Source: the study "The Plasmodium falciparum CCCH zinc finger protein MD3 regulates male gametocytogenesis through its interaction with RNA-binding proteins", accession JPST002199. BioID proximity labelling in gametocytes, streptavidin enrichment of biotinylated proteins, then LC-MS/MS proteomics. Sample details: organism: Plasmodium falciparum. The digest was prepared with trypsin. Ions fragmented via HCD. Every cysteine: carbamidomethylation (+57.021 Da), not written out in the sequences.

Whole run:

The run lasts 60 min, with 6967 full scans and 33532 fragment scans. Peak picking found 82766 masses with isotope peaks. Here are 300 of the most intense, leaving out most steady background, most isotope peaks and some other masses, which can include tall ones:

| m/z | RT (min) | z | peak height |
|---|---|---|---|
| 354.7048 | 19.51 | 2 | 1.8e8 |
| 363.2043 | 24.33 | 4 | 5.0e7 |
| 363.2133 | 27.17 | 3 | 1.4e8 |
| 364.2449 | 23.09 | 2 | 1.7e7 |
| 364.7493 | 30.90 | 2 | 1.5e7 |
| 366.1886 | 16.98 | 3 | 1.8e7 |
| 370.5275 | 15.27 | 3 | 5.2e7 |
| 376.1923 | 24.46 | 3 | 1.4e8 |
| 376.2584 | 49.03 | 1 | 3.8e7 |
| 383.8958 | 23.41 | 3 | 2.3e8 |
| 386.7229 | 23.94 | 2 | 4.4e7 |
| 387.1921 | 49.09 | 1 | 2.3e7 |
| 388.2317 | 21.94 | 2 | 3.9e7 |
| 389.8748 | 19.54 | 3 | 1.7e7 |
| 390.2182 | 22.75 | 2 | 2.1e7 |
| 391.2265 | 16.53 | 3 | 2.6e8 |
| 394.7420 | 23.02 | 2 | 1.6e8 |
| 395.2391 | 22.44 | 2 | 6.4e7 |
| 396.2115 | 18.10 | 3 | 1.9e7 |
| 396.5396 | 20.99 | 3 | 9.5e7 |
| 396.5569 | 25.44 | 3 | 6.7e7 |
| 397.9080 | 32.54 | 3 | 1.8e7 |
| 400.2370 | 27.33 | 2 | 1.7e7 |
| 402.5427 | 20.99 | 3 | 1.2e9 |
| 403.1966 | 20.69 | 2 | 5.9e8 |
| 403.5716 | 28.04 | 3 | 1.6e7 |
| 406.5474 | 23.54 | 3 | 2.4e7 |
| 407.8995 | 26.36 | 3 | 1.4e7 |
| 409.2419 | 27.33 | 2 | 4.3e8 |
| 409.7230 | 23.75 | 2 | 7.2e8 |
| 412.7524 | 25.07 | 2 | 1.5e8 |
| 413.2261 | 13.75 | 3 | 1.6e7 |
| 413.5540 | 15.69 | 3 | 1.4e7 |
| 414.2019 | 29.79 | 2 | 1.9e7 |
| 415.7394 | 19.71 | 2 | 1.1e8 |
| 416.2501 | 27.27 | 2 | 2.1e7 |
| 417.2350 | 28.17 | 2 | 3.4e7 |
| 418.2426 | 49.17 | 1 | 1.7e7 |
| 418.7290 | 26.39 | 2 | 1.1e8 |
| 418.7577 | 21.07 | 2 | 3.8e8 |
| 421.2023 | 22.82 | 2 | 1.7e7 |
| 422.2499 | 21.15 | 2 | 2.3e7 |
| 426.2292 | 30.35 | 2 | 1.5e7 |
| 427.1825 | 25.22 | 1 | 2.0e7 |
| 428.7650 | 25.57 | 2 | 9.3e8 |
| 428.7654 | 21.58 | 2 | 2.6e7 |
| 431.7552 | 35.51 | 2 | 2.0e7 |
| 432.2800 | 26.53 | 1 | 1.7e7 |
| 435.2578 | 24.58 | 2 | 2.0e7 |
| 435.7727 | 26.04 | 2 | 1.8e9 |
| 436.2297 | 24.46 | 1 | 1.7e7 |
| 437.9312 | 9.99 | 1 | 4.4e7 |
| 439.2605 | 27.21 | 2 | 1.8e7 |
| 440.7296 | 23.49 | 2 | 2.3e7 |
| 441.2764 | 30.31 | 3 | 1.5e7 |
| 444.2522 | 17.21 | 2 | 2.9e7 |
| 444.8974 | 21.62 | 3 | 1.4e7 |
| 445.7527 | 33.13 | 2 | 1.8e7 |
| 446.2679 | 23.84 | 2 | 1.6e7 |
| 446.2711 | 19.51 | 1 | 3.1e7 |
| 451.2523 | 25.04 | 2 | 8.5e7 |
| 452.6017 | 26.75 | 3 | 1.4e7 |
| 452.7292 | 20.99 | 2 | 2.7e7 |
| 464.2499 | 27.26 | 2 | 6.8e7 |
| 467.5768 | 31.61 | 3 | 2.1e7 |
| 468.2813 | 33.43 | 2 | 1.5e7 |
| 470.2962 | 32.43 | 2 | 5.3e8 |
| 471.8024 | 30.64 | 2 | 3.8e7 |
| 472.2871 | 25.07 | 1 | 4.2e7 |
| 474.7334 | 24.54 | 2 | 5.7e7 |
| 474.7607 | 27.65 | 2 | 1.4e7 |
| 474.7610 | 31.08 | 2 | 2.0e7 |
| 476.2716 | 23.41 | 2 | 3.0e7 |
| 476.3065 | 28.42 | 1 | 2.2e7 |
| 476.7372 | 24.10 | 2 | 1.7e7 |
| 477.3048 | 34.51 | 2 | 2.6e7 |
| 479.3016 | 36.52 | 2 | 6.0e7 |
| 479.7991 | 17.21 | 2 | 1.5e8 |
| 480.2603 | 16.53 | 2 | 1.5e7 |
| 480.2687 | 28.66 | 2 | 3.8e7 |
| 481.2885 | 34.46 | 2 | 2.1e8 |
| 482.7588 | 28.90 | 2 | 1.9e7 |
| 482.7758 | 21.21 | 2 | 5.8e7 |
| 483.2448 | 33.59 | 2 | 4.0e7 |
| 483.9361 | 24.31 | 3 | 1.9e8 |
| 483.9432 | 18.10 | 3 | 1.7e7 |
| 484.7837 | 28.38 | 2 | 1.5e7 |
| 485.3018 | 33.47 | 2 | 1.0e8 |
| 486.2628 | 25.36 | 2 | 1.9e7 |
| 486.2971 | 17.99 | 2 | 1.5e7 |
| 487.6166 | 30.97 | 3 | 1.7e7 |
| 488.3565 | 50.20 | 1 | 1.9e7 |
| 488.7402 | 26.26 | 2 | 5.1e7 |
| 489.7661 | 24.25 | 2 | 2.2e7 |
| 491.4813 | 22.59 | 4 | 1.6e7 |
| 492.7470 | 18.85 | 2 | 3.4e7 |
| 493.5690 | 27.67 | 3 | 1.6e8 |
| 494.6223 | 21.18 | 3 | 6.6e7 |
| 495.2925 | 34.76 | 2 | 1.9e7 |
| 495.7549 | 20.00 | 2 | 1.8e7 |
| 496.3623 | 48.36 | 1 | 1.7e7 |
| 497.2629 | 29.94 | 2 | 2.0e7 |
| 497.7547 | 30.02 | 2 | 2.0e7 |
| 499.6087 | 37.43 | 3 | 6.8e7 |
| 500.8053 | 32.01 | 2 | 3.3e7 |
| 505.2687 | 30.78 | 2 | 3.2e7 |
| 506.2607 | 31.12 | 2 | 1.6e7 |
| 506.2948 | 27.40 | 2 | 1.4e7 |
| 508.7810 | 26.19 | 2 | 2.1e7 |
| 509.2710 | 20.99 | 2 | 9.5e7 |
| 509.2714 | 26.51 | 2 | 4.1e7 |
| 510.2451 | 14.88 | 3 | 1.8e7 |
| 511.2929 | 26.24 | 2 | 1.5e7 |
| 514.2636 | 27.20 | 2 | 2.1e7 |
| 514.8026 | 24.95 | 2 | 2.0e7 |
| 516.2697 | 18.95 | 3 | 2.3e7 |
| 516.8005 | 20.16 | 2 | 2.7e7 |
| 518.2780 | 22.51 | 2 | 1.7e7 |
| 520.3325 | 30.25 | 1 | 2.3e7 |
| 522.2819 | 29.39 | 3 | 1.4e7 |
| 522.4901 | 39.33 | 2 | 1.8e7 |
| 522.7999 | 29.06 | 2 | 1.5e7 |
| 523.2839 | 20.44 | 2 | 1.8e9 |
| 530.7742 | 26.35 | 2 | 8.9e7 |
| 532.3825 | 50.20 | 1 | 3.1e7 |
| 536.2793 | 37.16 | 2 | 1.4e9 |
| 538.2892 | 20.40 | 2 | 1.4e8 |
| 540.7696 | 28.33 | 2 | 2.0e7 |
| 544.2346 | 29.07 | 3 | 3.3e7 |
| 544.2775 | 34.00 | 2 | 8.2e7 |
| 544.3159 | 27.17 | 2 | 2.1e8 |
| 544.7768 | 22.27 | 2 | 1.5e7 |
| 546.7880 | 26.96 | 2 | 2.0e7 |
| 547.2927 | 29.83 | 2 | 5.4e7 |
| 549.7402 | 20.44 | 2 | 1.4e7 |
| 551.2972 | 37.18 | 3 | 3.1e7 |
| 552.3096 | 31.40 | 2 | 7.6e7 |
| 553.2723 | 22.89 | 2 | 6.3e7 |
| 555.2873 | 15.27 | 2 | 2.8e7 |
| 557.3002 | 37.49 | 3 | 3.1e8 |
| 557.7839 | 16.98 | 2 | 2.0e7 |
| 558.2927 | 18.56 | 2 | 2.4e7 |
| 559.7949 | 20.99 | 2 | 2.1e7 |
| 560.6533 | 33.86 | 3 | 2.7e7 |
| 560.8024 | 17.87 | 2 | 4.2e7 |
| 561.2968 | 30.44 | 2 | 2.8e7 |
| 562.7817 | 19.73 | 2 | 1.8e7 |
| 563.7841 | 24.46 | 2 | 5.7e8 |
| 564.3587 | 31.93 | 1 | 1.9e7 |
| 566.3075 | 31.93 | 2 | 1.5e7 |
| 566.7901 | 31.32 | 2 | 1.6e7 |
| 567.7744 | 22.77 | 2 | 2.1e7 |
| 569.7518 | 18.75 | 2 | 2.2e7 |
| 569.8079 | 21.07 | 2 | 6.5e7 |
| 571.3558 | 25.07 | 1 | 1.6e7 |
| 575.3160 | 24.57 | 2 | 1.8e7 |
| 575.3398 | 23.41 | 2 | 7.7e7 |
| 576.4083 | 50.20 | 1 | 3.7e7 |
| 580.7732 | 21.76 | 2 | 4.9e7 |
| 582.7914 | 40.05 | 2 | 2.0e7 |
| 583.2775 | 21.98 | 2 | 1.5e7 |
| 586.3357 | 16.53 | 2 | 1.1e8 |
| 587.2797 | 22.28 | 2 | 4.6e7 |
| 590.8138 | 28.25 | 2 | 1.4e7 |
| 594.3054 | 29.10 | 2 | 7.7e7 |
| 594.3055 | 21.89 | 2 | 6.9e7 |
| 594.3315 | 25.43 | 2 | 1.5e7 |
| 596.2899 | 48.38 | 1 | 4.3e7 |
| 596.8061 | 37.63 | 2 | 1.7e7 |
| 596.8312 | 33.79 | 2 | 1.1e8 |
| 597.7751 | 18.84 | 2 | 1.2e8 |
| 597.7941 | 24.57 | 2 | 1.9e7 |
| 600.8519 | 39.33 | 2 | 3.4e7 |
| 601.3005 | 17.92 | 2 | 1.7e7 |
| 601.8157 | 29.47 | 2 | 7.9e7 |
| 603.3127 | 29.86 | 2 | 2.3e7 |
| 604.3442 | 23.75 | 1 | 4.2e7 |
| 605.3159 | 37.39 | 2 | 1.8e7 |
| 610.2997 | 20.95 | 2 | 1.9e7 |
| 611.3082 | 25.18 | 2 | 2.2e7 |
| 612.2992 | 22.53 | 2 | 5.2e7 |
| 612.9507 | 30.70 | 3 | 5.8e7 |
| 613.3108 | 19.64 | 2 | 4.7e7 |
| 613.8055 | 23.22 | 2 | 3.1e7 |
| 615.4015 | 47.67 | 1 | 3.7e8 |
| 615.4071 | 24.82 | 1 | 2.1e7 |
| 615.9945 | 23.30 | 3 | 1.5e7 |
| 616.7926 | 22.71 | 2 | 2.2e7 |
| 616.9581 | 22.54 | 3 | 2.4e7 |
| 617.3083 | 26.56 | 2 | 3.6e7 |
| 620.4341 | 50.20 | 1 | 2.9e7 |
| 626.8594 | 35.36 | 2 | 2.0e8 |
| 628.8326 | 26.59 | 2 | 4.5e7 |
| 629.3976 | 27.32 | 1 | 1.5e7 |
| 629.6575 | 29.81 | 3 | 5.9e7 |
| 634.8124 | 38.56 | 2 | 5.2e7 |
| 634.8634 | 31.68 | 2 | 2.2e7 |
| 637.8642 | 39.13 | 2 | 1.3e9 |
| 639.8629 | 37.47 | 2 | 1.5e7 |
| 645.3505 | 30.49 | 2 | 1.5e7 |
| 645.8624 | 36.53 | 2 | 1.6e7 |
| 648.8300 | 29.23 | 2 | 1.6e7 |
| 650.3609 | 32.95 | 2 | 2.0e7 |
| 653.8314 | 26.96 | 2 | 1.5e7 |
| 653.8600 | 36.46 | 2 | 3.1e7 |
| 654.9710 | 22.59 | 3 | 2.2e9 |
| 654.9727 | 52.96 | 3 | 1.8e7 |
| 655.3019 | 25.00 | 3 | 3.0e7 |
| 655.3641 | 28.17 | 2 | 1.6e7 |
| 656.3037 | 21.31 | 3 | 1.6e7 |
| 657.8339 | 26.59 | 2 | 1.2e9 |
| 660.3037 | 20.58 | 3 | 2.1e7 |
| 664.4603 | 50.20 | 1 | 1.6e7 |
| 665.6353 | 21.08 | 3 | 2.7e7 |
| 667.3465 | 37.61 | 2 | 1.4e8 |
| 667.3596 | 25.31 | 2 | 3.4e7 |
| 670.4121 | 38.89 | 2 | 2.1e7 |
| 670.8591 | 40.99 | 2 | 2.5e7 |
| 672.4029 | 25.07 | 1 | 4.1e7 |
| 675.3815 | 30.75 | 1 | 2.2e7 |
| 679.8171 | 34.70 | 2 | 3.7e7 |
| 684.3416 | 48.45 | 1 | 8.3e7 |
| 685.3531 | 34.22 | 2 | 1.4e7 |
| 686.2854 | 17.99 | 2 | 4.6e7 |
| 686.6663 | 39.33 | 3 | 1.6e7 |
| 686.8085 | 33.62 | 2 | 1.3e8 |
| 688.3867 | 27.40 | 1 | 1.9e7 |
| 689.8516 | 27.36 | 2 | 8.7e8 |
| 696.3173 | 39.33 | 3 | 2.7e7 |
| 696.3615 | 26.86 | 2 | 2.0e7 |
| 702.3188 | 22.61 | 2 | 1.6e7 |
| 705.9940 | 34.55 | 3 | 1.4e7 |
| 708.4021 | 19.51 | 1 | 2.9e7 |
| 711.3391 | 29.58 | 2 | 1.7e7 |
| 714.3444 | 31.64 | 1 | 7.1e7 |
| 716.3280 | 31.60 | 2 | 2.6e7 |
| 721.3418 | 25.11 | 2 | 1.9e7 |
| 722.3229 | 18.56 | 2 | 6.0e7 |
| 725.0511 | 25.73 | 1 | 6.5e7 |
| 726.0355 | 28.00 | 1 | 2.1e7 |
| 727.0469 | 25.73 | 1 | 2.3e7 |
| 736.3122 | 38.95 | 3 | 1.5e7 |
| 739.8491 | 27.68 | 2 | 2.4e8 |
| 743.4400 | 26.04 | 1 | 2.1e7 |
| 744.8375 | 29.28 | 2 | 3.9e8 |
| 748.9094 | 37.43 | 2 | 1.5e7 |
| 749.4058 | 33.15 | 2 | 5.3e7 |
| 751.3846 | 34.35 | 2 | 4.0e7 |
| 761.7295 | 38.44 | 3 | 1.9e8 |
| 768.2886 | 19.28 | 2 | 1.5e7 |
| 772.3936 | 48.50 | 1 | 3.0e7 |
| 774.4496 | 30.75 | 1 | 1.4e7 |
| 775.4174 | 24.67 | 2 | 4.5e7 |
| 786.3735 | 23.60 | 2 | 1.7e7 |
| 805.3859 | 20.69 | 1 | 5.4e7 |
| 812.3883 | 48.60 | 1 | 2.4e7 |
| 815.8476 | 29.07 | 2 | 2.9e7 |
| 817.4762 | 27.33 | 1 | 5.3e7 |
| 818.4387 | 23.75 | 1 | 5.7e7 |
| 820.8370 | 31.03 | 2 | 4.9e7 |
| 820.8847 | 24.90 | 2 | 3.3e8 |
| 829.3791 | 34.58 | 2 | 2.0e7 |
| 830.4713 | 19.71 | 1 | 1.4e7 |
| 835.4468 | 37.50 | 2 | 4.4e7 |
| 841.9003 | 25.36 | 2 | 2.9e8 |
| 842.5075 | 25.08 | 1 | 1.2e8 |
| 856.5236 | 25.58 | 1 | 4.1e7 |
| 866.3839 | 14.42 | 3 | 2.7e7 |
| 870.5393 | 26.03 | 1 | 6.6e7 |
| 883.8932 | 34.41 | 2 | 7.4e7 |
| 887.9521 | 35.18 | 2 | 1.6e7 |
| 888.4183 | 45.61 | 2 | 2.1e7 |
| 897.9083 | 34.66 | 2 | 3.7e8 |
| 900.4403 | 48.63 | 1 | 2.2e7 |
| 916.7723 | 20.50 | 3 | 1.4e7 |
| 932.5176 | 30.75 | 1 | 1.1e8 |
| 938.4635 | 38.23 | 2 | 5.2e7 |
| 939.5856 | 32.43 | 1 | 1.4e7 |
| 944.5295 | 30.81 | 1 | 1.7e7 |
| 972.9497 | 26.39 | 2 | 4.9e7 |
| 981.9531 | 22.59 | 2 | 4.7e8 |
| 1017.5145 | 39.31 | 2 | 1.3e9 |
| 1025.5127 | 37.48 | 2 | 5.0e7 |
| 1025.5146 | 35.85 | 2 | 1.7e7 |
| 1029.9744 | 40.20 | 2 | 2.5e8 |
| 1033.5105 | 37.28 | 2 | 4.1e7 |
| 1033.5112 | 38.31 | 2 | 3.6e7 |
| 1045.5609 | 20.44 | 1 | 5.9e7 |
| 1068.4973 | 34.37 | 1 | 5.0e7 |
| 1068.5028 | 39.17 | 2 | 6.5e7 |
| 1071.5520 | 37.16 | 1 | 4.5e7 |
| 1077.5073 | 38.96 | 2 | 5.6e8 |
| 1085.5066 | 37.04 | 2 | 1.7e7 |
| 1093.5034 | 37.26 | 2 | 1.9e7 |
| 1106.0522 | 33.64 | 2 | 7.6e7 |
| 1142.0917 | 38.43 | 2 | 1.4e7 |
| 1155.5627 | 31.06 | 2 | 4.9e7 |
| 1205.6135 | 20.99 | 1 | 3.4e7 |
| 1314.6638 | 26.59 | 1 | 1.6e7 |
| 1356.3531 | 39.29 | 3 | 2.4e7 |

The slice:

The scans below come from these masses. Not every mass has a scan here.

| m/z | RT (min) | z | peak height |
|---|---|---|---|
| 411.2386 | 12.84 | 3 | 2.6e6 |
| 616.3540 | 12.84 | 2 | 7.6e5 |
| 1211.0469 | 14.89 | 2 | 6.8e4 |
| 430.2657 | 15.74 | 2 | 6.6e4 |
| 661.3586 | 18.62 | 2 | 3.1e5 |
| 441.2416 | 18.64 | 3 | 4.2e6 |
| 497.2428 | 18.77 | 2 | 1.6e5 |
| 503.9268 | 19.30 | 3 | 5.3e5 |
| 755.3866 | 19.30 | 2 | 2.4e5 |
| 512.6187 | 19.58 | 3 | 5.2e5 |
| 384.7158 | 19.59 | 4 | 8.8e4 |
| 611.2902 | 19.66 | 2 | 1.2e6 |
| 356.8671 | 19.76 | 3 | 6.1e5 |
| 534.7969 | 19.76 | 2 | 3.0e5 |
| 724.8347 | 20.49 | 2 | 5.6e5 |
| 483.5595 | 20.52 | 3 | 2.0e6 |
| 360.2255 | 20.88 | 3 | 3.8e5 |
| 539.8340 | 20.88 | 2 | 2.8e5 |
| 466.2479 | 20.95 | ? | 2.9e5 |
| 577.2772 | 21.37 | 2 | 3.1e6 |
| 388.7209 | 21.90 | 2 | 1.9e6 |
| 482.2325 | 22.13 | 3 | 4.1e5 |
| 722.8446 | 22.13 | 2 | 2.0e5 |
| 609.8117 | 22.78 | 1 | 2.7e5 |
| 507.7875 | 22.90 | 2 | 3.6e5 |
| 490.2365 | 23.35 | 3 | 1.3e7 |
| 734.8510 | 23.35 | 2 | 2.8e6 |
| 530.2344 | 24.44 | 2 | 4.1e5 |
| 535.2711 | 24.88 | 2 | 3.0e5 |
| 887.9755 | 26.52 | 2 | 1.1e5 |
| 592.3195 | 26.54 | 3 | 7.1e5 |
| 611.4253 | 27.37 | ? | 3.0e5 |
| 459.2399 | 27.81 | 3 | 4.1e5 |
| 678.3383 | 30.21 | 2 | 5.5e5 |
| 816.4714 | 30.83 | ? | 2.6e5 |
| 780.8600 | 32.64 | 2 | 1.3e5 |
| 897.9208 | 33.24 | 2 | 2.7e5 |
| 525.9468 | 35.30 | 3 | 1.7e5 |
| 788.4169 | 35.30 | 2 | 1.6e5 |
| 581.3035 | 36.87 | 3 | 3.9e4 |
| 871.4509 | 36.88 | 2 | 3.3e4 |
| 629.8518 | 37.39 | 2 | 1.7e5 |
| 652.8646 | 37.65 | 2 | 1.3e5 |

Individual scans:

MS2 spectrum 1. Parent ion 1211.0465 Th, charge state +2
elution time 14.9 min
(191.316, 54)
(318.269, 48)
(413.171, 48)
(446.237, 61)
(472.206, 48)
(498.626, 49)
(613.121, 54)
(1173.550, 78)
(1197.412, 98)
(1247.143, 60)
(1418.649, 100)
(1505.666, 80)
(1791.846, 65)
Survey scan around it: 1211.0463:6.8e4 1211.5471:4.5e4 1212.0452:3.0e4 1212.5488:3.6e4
Peptide call: GASAQSGASAQSGTSGPSGPSGTSPSSR
Assignment confidence: 60%
Alternatives: none found
Ion assignments: {"y4": 446.237, "y13": 1173.550, "y16": 1418.649, "y17": 1505.666}

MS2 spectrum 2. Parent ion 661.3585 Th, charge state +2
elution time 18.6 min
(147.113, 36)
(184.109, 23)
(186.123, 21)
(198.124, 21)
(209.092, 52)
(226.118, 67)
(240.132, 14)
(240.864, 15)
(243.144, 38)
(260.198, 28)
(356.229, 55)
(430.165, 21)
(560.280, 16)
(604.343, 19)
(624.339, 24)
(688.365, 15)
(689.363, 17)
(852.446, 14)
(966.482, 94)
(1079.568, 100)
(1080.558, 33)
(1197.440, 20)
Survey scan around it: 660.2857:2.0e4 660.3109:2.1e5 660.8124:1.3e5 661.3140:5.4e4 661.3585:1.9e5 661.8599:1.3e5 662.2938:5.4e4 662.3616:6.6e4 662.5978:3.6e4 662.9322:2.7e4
Peptide call: NKINLDEYGKK
Assignment confidence: 99%
Alternatives: none found
Ion assignments: {"y1": 147.113, "GK internal": 186.123, "b2-NH3": 226.118, "b2": 243.144, "b3": 356.229, "y10^2": 604.343, "y5": 624.339, "y7": 852.446, "y8": 966.482, "y9": 1079.568}

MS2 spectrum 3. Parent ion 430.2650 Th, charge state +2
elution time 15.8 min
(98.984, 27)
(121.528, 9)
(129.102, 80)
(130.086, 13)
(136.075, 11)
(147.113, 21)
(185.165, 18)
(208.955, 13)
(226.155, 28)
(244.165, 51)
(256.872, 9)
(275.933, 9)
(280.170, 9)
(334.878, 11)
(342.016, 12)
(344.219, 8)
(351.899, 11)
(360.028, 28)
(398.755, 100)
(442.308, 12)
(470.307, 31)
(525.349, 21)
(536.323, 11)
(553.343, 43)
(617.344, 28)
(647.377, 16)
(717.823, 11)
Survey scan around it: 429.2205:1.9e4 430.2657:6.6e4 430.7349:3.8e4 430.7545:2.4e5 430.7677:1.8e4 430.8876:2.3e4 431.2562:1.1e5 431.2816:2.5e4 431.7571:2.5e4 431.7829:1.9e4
Peptide call: no reliable match

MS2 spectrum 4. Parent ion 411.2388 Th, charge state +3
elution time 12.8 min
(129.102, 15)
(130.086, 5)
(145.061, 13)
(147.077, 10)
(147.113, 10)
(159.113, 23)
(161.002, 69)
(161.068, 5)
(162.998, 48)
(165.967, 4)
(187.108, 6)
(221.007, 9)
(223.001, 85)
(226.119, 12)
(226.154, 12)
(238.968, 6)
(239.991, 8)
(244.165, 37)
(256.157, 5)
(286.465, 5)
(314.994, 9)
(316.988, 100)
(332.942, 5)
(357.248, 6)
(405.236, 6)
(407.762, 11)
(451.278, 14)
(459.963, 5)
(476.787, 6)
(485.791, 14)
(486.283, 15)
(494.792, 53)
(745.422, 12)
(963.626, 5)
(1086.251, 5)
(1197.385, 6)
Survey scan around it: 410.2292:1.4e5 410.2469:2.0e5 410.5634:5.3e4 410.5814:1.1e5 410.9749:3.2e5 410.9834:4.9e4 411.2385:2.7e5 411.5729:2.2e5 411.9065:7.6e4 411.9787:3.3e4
Peptide call: GSVSSSNKKLPK
Assignment confidence: 99%
Alternatives: none found
Ion assignments: {"y1-H2O": 129.102, "y1-NH3": 130.086, "b2": 145.061, "y1": 147.113, "b3-H2O": 226.119, "y2-H2O": 226.154, "y2": 244.165, "y3": 357.248, "parent-H2O^3": 405.236, "y7^2": 407.762, "y8^2": 451.278, "y9-H2O^2": 485.791, "y9-NH3^2": 486.283, "y9^2": 494.792}

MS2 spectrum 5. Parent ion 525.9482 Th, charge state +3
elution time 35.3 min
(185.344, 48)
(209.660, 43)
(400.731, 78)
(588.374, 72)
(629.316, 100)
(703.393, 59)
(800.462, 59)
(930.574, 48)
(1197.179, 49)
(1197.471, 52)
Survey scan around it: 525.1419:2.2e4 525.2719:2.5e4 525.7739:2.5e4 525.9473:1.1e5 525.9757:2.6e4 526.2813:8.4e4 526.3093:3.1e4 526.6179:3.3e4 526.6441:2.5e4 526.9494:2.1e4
Peptide call: KEEELFPDLIQSK
Assignment confidence: 90%
Alternatives: none found
Ion assignments: {"y7^2": 400.731, "y5": 588.374, "b5": 629.316}

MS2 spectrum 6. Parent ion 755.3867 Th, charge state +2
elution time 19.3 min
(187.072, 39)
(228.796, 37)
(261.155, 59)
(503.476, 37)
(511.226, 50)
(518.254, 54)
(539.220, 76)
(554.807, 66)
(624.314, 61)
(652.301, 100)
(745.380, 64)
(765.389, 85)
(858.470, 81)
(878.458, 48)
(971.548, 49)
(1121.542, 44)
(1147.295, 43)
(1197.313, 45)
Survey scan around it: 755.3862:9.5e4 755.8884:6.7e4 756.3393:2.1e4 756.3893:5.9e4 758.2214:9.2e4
Peptide call: GESQHIILNEQNK
Assignment confidence: 99%
Alternatives: none found
Ion assignments: {"b2": 187.072, "y2": 261.155, "a5": 511.226, "y4": 518.254, "b5": 539.220, "y9^2": 554.807, "b6": 652.301, "y6": 745.380, "b7": 765.389, "y7": 858.470, "b8": 878.458, "y8": 971.548, "b10": 1121.542}

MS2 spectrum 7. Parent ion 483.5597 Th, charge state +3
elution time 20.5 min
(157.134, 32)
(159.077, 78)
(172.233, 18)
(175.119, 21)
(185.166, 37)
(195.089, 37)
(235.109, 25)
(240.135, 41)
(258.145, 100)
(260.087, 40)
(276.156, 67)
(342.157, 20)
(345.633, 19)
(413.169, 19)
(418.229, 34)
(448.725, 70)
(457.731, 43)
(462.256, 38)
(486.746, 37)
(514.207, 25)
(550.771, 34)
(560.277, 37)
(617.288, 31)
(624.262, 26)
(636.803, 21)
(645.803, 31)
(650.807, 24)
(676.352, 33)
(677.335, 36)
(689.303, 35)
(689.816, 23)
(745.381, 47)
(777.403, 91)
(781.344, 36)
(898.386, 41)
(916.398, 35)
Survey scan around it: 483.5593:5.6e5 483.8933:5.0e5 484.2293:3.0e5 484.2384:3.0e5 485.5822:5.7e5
Peptide call: ASGDFGHTVDSVEK
Assignment confidence: 99%
Alternatives: none found
Ion assignments: {"b2": 159.077, "GH internal": 195.089, "y2-H2O": 258.145, "SGD internal": 260.087, "y2": 276.156, "FGH internal": 342.157, "y8-H2O^2": 448.725, "y8^2": 457.731, "y4": 462.256, "y10-H2O^2": 550.771, "y11^2": 617.288, "y12-H2O^2": 636.803, "y12^2": 645.803, "y6": 676.352, "y7": 777.403}

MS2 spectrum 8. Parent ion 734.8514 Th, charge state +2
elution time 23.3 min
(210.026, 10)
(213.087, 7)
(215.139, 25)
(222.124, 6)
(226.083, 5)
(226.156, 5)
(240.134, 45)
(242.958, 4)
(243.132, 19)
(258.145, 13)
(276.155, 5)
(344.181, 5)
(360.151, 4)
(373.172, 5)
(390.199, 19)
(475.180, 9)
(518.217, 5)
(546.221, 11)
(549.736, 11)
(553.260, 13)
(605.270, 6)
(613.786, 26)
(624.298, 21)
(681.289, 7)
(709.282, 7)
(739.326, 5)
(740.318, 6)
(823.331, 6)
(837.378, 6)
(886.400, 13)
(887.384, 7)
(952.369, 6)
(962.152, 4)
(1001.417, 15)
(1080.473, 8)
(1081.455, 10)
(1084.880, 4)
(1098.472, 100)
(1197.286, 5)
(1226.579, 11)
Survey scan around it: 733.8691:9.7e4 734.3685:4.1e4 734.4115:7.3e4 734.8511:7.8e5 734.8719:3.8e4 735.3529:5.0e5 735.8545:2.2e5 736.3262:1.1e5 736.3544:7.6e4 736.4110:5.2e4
Peptide call: IEKPDFDAYNEK
Assignment confidence: 99%
Alternatives: none found
Ion assignments: {"PD internal": 213.087, "a2": 215.139, "KP internal": 226.156, "b2": 243.132, "y2-H2O": 258.145, "y2": 276.155, "y3-NH3": 373.172, "y3": 390.199, "PDFD internal": 475.180, "PDFDA internal": 546.221, "y9^2": 549.736, "y4": 553.260, "y10-NH3^2": 605.270, "y10^2": 613.786, "y5": 624.298, "PDFDAY internal": 709.282, "y6": 739.326, "y7": 886.400, "y8": 1001.417, "y9-H2O": 1080.473, "y9-NH3": 1081.455, "y9": 1098.472, "y10": 1226.579}

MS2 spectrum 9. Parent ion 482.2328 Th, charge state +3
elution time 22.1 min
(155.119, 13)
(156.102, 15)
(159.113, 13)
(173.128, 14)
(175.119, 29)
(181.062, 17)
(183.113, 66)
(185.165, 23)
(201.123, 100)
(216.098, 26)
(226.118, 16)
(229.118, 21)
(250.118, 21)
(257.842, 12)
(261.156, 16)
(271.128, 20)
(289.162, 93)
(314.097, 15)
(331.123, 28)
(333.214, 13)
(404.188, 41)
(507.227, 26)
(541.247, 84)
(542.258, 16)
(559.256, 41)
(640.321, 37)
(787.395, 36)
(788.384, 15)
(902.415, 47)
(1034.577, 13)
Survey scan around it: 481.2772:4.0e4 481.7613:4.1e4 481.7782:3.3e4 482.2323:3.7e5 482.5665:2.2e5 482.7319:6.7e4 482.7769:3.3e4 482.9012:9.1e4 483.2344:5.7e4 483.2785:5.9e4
Peptide call: EVVSQDFVHDNR
Assignment confidence: 99%
Alternatives: none found
Ion assignments: {"y1": 175.119, "a2": 201.123, "SQ internal": 216.098, "b2": 229.118, "y4^2": 271.128, "y2": 289.162, "SQD internal": 331.123, "y3": 404.188, "y8-NH3^2": 507.227, "y4": 541.247, "y9^2": 559.256, "y5": 640.321, "y6": 787.395, "y7": 902.415}

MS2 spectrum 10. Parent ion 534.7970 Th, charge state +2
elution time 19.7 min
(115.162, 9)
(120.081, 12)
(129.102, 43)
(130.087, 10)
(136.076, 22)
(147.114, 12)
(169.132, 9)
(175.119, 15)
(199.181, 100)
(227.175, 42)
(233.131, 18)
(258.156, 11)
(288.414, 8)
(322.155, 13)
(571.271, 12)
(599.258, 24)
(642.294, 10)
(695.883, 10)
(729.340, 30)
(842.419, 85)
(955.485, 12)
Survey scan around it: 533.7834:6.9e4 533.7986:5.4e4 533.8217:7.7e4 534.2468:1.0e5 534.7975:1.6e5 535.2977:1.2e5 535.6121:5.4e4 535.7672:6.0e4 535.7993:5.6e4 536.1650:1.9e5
Peptide call: IILSTCHPK
Assignment confidence: 99%
Alternatives: none found
Ion assignments: {"y1-H2O": 129.102, "y1-NH3": 130.087, "y1": 147.114, "a2": 199.181, "b2": 227.175, "y5": 642.294, "y6": 729.340, "y7": 842.419, "y8": 955.485}

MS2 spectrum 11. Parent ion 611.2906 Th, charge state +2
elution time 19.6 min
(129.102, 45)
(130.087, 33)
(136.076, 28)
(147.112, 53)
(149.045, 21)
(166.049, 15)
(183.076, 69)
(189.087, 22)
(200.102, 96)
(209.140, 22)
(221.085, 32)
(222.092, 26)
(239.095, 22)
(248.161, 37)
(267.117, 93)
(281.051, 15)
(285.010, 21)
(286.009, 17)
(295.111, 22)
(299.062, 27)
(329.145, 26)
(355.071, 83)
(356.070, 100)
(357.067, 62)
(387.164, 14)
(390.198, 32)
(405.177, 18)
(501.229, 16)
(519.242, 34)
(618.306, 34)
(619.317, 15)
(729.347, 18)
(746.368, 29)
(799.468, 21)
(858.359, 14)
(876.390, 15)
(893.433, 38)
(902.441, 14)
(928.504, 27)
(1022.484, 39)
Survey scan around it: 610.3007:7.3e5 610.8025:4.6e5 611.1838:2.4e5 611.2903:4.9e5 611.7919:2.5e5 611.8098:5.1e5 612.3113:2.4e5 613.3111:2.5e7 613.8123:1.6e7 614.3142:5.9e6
Peptide call: AQEFQVENEK
Assignment confidence: 99%
Alternatives: none found
Ion assignments: {"y1-H2O": 129.102, "y1-NH3": 130.087, "y1": 147.112, "b2-NH3": 183.076, "b2": 200.102, "b3": 329.145, "QEF-H2O internal": 387.164, "y3": 390.198, "QEF internal": 405.177, "y4-H2O": 501.229, "y4": 519.242, "y5": 618.306, "y6-NH3": 729.347, "y6": 746.368, "y7": 893.433, "y8": 1022.484}

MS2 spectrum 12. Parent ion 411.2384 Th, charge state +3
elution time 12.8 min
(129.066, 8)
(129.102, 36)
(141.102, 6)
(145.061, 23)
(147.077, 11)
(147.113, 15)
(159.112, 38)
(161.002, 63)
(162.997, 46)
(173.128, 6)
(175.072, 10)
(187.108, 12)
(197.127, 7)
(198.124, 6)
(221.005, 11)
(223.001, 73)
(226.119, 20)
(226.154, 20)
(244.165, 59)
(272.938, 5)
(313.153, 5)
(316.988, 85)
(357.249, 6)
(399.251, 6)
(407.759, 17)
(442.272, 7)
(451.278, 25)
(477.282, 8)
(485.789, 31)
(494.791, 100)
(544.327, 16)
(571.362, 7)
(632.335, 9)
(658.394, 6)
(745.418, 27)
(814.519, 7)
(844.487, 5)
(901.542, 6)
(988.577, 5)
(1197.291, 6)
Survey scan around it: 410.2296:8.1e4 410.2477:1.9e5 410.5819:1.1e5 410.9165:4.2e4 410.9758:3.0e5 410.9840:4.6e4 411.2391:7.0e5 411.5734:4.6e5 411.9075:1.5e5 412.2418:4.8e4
The same precursor as scan 4 and at about the same time. Recurring here: that scan's b2, y1, y2, y3, y7^2, y8^2 and y9^2.
Peptide call: GSVSSSNKKLPK
Assignment confidence: 99%
Alternatives: none found
Ion assignments: {"y1-H2O": 129.102, "b2": 145.061, "SS-CO internal": 147.077, "y1": 147.113, "SV-CO internal": 159.112, "SS internal": 175.072, "SV internal": 187.108, "b3-H2O": 226.119, "y2-H2O": 226.154, "y2": 244.165, "b4-H2O": 313.153, "y3": 357.249, "y7-NH3^2": 399.251, "y7^2": 407.759, "y8-H2O^2": 442.272, "y8^2": 451.278, "y9-H2O^2": 485.789, "y9^2": 494.791, "y10^2": 544.327, "y7": 814.519, "y8": 901.542, "y9": 988.577}

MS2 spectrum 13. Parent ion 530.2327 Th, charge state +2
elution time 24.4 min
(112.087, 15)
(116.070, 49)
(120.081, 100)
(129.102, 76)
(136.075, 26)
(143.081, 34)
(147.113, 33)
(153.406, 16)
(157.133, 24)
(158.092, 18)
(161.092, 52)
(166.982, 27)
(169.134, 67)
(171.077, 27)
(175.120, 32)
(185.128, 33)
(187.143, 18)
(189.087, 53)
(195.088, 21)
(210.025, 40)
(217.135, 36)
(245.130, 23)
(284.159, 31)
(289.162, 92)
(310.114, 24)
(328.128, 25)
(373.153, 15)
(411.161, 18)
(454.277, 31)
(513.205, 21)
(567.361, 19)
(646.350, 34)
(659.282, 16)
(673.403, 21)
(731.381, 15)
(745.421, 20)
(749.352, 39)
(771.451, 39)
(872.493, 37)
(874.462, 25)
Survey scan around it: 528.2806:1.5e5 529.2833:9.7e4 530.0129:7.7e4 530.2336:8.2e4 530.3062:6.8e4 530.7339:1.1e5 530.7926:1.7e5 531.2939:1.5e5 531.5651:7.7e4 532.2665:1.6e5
Peptide call: no reliable match

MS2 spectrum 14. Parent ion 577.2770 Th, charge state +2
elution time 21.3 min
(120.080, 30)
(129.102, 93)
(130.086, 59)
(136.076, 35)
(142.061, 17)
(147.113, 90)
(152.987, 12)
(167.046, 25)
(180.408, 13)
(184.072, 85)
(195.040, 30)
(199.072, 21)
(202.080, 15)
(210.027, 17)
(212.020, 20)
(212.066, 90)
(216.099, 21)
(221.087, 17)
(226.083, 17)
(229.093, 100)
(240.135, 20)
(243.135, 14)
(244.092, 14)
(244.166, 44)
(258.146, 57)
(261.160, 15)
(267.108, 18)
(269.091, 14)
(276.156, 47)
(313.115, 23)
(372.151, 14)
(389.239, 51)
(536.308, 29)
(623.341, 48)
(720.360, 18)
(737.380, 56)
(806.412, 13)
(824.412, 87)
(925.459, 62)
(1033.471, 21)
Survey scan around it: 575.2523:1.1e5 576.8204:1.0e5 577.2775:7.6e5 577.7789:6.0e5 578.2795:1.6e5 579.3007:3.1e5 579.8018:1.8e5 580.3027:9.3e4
Peptide call: NNTSNSFLEK
Assignment confidence: 99%
Alternatives: none found
Ion assignments: {"immonium F": 120.080, "y1-H2O": 129.102, "y1-NH3": 130.086, "y1": 147.113, "SN-H2O internal": 184.072, "SN internal": 202.080, "b2-NH3": 212.066, "NT internal": 216.099, "b2": 229.093, "LE internal": 243.135, "y2-H2O": 258.146, "FL internal": 261.160, "y2": 276.156, "b3-NH3": 313.115, "y3": 389.239, "y4": 536.308, "y5": 623.341, "y6-NH3": 720.360, "y6": 737.380, "y7-H2O": 806.412, "y7": 824.412, "y8": 925.459}

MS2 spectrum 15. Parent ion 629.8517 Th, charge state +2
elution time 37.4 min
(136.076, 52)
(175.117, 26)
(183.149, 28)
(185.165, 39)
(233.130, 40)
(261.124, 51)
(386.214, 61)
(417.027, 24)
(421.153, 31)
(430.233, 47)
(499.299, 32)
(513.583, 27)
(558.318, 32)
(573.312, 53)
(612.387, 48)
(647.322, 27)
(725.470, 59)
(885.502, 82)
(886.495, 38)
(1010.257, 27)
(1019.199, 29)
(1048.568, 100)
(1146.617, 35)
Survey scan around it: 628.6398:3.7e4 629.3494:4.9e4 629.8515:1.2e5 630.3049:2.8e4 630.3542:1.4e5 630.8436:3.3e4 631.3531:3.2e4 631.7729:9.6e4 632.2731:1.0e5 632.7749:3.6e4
Peptide call: IPYCLLLPNR
Assignment confidence: 99%
Alternatives: none found
Ion assignments: {"immonium Y": 136.076, "y1": 175.117, "a2": 183.149, "PY-CO internal": 233.130, "PY internal": 261.124, "y3": 386.214, "PYC internal": 421.153, "y4": 499.299, "y9^2": 573.312, "y5": 612.387, "b5": 647.322, "y6": 725.470, "y7": 885.502, "y8": 1048.568}

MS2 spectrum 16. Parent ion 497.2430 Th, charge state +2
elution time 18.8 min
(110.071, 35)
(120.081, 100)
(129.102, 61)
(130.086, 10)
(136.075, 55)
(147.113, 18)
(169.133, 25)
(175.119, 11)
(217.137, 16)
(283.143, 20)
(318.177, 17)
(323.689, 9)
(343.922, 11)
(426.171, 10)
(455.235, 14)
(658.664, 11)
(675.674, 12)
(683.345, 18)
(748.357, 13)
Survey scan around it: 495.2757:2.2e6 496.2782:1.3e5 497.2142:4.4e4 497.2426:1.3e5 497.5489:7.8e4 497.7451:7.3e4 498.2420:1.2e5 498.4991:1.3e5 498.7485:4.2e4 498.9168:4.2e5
Peptide call: FYDIHGNK
Assignment confidence: 95%
Alternatives: none found
Ion assignments: {"immonium H": 110.071, "immonium F": 120.081, "y1-H2O": 129.102, "y1-NH3": 130.086, "immonium Y": 136.075, "y1": 147.113, "a2": 283.143, "y3": 318.177, "y4": 455.235, "y6": 683.345}

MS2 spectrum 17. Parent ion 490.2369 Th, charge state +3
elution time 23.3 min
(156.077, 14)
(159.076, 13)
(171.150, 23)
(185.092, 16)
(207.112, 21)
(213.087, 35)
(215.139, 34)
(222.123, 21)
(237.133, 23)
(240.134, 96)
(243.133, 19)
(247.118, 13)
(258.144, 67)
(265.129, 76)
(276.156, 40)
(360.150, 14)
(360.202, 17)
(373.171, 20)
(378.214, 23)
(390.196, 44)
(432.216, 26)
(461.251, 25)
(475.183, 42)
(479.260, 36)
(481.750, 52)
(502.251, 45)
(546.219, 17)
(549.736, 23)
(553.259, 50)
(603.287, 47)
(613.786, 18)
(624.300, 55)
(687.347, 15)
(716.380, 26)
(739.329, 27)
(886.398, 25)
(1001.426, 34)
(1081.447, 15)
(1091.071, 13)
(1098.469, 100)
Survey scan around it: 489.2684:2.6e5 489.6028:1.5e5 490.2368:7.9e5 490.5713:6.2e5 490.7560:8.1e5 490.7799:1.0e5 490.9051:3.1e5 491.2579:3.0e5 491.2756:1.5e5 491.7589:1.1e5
Same neutral mass as scan 8, at another charge and at about the same time. Shared peaks include that scan's y4, y5, y6, y7, y8, y9, y9^2 and y10^2.
Peptide call: IEKPDFDAYNEK
Assignment confidence: 99%
Alternatives: none found
Ion assignments: {"PD-CO internal": 185.092, "PD internal": 213.087, "a2": 215.139, "b2": 243.133, "y2-H2O": 258.144, "y2": 276.156, "y3-NH3": 373.171, "y3": 390.196, "PDFD internal": 475.183, "PDFDA internal": 546.219, "y9^2": 549.736, "y4": 553.259, "y10^2": 613.786, "y5": 624.300, "y6": 739.329, "y7": 886.398, "y8": 1001.426, "y9-NH3": 1081.447, "y9": 1098.469}

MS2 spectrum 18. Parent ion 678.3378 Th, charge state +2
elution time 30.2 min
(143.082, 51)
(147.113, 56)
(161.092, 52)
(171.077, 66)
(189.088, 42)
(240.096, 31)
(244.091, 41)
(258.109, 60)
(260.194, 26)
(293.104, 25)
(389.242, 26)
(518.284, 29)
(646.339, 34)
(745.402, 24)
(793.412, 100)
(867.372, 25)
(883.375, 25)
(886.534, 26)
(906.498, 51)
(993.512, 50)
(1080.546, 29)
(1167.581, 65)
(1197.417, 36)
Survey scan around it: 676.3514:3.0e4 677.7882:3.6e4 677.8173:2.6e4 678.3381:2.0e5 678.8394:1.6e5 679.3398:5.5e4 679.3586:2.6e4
Peptide call: STSSSIFQEELK
Assignment confidence: 99%
Alternatives: none found
Ion assignments: {"y1": 147.113, "a2": 161.092, "b2-H2O": 171.077, "b2": 189.088, "b3-H2O": 258.109, "y2": 260.194, "y3": 389.242, "y4": 518.284, "y5": 646.339, "y6": 793.412, "y7": 906.498, "y8": 993.512, "y9": 1080.546, "y10": 1167.581}

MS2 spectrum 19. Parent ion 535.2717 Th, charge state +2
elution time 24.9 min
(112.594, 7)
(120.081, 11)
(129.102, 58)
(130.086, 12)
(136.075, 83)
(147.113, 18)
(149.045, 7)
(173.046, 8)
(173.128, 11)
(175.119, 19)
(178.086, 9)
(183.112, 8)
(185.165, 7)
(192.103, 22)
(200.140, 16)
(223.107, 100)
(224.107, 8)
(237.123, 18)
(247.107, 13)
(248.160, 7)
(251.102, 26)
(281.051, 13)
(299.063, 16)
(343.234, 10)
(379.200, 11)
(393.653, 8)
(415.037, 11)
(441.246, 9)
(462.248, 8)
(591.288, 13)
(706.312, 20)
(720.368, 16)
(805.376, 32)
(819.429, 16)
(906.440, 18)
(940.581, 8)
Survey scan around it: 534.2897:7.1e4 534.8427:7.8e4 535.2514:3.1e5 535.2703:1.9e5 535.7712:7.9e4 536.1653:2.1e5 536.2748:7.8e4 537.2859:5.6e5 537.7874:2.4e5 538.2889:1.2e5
Peptide call: SYVNNIMTK
Assignment confidence: 99%
Alternatives: none found
Ion assignments: {"y1-H2O": 129.102, "y1-NH3": 130.086, "immonium Y": 136.075, "y1": 147.113, "a2": 223.107, "y2": 248.160, "b2": 251.102, "y3": 379.200, "VNNI internal": 441.246, "y6": 720.368, "y7": 819.429}

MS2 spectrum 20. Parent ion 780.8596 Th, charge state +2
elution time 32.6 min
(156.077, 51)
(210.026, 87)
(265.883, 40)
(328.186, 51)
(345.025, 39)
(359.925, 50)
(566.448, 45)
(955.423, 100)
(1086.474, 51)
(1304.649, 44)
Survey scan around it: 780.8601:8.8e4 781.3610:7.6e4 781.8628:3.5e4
Peptide call: VDIFMNNNNLTEH
Assignment confidence: 90%
Alternatives: none found
Ion assignments: {"y1": 156.077, "b3": 328.186, "y8": 955.423, "y9": 1086.474}

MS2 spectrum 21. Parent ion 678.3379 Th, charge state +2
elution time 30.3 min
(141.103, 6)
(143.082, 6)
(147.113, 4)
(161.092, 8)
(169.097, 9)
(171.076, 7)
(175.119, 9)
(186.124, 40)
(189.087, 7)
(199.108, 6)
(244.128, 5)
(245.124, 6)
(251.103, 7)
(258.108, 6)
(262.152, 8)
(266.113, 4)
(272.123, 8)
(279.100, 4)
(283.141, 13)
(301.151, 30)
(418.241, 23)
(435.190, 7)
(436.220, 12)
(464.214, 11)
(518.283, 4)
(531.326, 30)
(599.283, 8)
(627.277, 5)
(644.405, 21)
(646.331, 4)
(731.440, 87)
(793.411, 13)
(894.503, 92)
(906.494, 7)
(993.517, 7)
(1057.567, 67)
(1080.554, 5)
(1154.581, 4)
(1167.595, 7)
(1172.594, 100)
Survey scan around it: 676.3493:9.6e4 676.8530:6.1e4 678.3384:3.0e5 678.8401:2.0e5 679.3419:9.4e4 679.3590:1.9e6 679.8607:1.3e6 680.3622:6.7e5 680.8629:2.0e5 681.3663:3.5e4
The same precursor as scan 18 and at about the same time. The peaks in common include that scan's b2, y1, y4, y6, y7, y8, y9 and y10.
Peptide call: STSSSIFQEELK
Assignment confidence: 90%
Alternatives: none found
Ion assignments: {"y1": 147.113, "a2": 161.092, "b2-H2O": 171.076, "b2": 189.087, "b3-H2O": 258.108, "y4": 518.283, "y6": 793.411, "y7": 906.494, "y8": 993.517, "y9": 1080.554, "y10": 1167.595}

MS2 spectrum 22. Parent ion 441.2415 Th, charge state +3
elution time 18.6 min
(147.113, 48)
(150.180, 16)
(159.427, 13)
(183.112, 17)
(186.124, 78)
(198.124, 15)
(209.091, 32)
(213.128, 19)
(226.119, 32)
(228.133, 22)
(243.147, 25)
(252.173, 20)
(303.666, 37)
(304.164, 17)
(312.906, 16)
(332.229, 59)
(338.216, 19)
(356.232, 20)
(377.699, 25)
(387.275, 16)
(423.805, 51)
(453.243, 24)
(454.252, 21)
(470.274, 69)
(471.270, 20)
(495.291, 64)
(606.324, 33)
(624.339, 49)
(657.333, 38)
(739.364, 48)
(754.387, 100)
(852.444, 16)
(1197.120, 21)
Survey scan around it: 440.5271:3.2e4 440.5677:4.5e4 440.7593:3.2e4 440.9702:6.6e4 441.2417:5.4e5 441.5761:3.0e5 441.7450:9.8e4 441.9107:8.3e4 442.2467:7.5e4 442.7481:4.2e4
Same neutral mass as scan 2, at another charge and at about the same time. Recurring here: scan 2's b2, b3, y1, y5 and y7.
Peptide call: NKINLDEYGKK
Assignment confidence: 99%
Alternatives: none found
Ion assignments: {"y1": 147.113, "GK internal": 186.124, "b2-NH3": 226.119, "IN internal": 228.133, "b2": 243.147, "y5-H2O^2": 303.666, "y5-NH3^2": 304.164, "y3": 332.229, "b3-H2O": 338.216, "b3": 356.232, "b4-NH3": 453.243, "b4": 470.274, "y4": 495.291, "y5-H2O": 606.324, "y5": 624.339, "y6": 739.364, "y7": 852.444}

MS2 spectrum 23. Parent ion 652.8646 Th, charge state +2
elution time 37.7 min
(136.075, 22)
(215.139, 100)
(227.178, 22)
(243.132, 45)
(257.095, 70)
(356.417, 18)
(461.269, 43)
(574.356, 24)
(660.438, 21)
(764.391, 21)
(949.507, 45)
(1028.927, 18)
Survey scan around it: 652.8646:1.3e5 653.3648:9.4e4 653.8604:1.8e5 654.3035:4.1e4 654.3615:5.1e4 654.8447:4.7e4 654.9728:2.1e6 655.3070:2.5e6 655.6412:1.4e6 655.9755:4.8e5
Peptide call: EIINNFISNIK
Assignment confidence: 90%
Alternatives: none found
Ion assignments: {"a2": 215.139, "b2": 243.132, "y4": 461.269, "y5": 574.356, "y8": 949.507}

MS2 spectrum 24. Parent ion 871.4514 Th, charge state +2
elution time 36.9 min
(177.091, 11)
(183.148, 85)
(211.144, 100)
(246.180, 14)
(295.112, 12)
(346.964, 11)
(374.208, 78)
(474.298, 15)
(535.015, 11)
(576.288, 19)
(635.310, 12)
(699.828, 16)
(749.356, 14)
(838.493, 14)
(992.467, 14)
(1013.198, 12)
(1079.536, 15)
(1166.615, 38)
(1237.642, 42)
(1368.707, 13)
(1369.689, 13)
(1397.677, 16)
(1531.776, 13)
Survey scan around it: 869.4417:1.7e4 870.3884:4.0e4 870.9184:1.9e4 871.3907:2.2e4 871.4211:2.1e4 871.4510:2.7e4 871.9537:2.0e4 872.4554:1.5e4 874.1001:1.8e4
Peptide call: PLYMAAQENHLEVVK
Assignment confidence: 99%
Alternatives: none found
Ion assignments: {"a2": 183.148, "b2": 211.144, "y2": 246.180, "YM internal": 295.112, "b3": 374.208, "y4": 474.298, "b5": 576.288, "y7": 838.493, "y10": 1166.615, "y11": 1237.642, "y12": 1368.707, "b12": 1397.677, "y13": 1531.776}

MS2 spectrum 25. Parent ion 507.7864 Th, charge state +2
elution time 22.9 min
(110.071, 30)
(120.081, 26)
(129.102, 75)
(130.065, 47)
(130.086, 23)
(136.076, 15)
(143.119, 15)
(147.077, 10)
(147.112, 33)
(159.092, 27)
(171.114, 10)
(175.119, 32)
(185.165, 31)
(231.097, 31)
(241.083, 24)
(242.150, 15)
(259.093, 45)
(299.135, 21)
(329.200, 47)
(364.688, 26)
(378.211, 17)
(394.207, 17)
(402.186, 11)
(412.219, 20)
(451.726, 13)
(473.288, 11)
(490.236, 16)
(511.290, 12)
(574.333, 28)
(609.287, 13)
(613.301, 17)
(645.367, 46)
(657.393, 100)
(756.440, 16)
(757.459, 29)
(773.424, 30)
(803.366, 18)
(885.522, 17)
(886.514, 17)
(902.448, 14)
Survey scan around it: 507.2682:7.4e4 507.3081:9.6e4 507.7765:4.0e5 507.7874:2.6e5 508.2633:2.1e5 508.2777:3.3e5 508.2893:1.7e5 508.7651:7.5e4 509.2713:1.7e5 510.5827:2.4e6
Peptide call: AGIQATLNAR
Assignment confidence: 90%
Alternatives: none found
Ion assignments: {"y1": 175.119, "b3": 242.150, "y7-H2O^2": 378.211, "y4": 473.288, "y5": 574.333, "y6": 645.367, "y7": 773.424, "y8": 886.514}

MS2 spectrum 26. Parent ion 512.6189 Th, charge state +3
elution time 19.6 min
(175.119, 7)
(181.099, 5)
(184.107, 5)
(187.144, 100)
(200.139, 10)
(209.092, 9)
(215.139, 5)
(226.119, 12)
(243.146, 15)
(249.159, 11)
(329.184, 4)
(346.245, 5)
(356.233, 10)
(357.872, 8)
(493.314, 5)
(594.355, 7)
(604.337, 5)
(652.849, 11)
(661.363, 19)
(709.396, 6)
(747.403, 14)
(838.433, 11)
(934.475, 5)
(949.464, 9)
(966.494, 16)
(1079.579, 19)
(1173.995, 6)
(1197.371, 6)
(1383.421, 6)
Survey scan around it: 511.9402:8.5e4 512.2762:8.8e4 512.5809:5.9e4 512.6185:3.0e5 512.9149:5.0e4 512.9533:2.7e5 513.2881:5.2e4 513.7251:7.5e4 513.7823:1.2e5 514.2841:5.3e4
Peptide call: TINKIQEDTFAKK
Assignment confidence: 99%
Alternatives: none found
Ion assignments: {"a2": 187.144, "AK internal": 200.139, "b2": 215.139, "NK internal": 243.146, "b3": 329.184, "y3": 346.245, "INK internal": 356.233, "y4": 493.314, "y5": 594.355, "y10^2": 604.337, "y11-NH3^2": 652.849, "y11^2": 661.363, "y6": 709.396, "y7": 838.433, "y8-NH3": 949.464, "y8": 966.494, "y9": 1079.579}

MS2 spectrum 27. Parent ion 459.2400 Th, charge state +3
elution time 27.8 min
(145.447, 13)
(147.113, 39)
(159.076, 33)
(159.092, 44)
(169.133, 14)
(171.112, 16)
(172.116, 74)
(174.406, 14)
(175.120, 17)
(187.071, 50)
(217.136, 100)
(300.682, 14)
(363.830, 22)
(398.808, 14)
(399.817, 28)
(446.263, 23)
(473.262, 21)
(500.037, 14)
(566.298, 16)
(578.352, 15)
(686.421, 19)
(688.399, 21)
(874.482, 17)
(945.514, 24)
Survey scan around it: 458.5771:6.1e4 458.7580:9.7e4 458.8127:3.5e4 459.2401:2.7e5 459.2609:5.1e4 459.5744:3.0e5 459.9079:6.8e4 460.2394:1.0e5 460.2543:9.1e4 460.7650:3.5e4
Peptide call: MIGEAWNKLGEK
Assignment confidence: 99%
Alternatives: none found
Ion assignments: {"y1": 147.113, "GE-CO internal": 159.076, "immonium W": 159.092, "IG internal": 171.112, "GE internal": 187.071, "a2": 217.136, "y4": 446.263, "y8^2": 473.262, "y10^2": 566.298, "y6": 688.399, "y7": 874.482, "y8": 945.514}

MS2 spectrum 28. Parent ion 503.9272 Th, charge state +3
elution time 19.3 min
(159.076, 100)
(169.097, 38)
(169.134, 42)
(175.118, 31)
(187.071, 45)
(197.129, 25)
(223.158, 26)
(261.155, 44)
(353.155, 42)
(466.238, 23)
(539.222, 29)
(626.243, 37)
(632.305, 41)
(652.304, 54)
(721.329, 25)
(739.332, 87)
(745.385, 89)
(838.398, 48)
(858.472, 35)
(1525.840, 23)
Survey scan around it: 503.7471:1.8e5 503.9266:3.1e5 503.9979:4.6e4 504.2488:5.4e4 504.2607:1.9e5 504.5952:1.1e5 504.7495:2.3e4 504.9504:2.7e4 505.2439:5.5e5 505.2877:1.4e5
The same neutral mass as scan 6, at another charge and at about the same time. Shared peaks include scan 6's b2, b5, b6, y2, y6 and y7.
Peptide call: GESQHIILNEQNK
Assignment confidence: 99%
Alternatives: none found
Ion assignments: {"a2": 159.076, "b2": 187.071, "y2": 261.155, "SQH internal": 353.155, "SQHI internal": 466.238, "b5": 539.222, "y5": 632.305, "b6": 652.304, "y6": 745.385, "y7": 858.472}

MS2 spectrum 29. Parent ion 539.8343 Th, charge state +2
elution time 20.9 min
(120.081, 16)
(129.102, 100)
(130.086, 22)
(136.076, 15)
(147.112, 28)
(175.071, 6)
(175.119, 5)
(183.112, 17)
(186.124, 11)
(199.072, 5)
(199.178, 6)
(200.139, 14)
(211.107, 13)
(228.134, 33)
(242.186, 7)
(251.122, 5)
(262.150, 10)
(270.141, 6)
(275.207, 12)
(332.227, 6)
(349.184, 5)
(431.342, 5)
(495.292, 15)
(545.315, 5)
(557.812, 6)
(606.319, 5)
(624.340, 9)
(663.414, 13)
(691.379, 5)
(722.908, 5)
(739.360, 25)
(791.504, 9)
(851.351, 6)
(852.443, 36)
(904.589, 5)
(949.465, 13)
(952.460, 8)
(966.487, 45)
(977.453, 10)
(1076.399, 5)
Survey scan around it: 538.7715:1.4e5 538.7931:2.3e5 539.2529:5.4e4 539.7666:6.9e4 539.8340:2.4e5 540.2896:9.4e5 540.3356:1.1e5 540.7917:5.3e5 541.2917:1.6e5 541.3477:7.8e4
Peptide call: SSIKFQLKK
Assignment confidence: 99%
Alternatives: none found
Ion assignments: {"immonium F": 120.081, "y1-H2O": 129.102, "y1-NH3": 130.086, "y1": 147.112, "b2": 175.071, "b3-H2O": 270.141, "y2": 275.207, "b5-H2O": 545.315, "y5": 663.414, "b6": 691.379, "y6": 791.504, "y7": 904.589}

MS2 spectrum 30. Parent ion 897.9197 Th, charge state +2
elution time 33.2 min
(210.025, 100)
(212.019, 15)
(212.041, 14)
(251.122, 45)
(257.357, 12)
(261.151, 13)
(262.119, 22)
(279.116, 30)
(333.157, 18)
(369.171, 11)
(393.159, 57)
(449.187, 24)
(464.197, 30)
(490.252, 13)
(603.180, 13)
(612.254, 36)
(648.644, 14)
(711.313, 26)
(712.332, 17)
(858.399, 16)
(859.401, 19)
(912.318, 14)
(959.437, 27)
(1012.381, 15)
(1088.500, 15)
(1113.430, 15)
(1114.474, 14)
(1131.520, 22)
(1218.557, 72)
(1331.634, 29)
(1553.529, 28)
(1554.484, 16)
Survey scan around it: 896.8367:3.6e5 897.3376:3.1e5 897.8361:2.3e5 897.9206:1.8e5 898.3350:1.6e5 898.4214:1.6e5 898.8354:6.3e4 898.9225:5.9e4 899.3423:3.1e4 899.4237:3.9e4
Peptide call: MFNALSNENGNLDDLK
Assignment confidence: 90%
Alternatives: none found
Ion assignments: {"a2": 251.122, "b2": 279.116, "FNA internal": 333.157, "b3": 393.159, "b4": 464.197, "y4": 490.252, "y10": 1131.520, "y11": 1218.557, "y12": 1331.634}

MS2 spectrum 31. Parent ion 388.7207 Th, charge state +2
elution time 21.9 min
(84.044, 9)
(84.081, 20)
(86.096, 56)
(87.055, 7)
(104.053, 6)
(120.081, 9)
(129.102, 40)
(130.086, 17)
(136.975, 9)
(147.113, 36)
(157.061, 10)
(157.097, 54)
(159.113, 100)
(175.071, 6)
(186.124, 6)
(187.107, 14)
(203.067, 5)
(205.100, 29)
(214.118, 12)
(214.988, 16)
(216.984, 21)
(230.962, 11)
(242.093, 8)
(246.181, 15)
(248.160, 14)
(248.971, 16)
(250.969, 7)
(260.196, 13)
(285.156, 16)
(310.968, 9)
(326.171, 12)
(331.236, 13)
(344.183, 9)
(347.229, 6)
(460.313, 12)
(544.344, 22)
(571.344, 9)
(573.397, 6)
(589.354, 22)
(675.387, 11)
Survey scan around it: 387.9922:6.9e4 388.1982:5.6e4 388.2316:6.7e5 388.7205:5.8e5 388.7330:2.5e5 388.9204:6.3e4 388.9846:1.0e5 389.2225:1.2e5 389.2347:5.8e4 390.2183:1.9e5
Peptide call: TMNVAIK
Assignment confidence: 98%
Alternatives: none found
Ion assignments: {"immonium K-NH3": 84.081, "immonium L/I": 86.096, "immonium N": 87.055, "immonium M": 104.053, "y1-H2O": 129.102, "y1-NH3": 130.086, "y1": 147.113, "a2": 205.100, "y2": 260.196, "NVA internal": 285.156, "y3": 331.236, "y5": 544.344, "y6": 675.387}

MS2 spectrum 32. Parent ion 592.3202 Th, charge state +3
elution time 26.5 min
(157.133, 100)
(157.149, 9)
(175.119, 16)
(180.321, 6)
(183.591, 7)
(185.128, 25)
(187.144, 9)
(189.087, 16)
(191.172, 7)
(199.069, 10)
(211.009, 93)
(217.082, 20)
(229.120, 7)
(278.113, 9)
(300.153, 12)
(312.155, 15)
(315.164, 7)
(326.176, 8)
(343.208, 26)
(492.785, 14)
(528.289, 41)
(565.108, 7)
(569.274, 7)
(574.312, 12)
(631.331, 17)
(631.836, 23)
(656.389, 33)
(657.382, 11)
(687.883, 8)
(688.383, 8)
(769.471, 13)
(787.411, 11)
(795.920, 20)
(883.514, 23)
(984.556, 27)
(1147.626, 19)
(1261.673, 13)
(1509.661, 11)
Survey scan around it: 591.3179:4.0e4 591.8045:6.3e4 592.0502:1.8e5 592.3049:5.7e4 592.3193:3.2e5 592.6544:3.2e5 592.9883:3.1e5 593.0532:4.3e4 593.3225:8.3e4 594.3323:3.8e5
Peptide call: ALDTLNYTNIKGQPAR
Assignment confidence: 99%
Alternatives: none found
Ion assignments: {"a2": 157.133, "y1": 175.119, "b2": 185.128, "DT-CO internal": 189.087, "DT internal": 217.082, "LD internal": 229.120, "NY internal": 278.113, "b3": 300.153, "y3-NH3": 326.176, "y3": 343.208, "y9^2": 492.785, "y5": 528.289, "y10^2": 574.312, "y11^2": 631.331, "y11^2 iso1": 631.836, "y6": 656.389, "y12^2": 687.883, "y12^2 iso1": 688.383, "y7": 769.471, "y14-NH3^2": 787.411, "y14^2": 795.920, "y8": 883.514, "y9": 984.556, "y10": 1147.626, "y11": 1261.673}

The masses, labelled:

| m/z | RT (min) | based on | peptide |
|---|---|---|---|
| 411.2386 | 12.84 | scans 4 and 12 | GSVSSSNKKLPK |
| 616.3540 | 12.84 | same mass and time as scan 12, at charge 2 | GSVSSSNKKLPK |
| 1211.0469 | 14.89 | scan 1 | GASAQSGASAQSGTSGPSGPSGTSPSSR (uncertain) |
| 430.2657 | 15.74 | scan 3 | unknown |
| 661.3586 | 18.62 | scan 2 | NKINLDEYGKK |
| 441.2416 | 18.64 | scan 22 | NKINLDEYGKK |
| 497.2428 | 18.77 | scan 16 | FYDIHGNK |
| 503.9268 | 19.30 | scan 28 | GESQHIILNEQNK |
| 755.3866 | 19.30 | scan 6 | GESQHIILNEQNK |
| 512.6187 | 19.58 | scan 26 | TINKIQEDTFAKK |
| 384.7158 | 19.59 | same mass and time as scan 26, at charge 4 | TINKIQEDTFAKK |
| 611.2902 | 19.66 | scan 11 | AQEFQVENEK |
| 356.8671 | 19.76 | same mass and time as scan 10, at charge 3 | IILSTCHPK |
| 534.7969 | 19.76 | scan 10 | IILSTCHPK |
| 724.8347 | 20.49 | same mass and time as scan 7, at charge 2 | ASGDFGHTVDSVEK |
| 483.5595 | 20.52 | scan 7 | ASGDFGHTVDSVEK |
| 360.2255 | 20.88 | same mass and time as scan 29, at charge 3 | SSIKFQLKK |
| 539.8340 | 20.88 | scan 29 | SSIKFQLKK |
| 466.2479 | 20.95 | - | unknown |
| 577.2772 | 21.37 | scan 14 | NNTSNSFLEK |
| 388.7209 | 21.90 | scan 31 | TMNVAIK |
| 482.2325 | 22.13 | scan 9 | EVVSQDFVHDNR |
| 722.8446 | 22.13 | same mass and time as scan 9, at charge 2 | EVVSQDFVHDNR |
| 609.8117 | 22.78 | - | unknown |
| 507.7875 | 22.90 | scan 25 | AGIQATLNAR |
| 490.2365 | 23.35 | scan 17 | IEKPDFDAYNEK |
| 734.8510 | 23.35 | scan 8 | IEKPDFDAYNEK |
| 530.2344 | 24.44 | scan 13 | unknown |
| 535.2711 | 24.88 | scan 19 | SYVNNIMTK |
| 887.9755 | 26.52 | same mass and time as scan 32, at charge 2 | ALDTLNYTNIKGQPAR |
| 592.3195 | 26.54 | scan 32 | ALDTLNYTNIKGQPAR |
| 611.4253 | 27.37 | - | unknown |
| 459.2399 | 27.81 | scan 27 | MIGEAWNKLGEK |
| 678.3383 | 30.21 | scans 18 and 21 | STSSSIFQEELK |
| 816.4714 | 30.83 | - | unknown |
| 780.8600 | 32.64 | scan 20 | VDIFMNNNNLTEH |
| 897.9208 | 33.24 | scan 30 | MFNALSNENGNLDDLK |
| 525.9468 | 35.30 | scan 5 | KEEELFPDLIQSK |
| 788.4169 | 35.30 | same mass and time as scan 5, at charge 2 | KEEELFPDLIQSK |
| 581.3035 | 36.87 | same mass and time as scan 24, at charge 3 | PLYMAAQENHLEVVK |
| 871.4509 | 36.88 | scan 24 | PLYMAAQENHLEVVK |
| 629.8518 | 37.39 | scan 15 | IPYCLLLPNR |
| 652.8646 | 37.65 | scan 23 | EIINNFISNIK |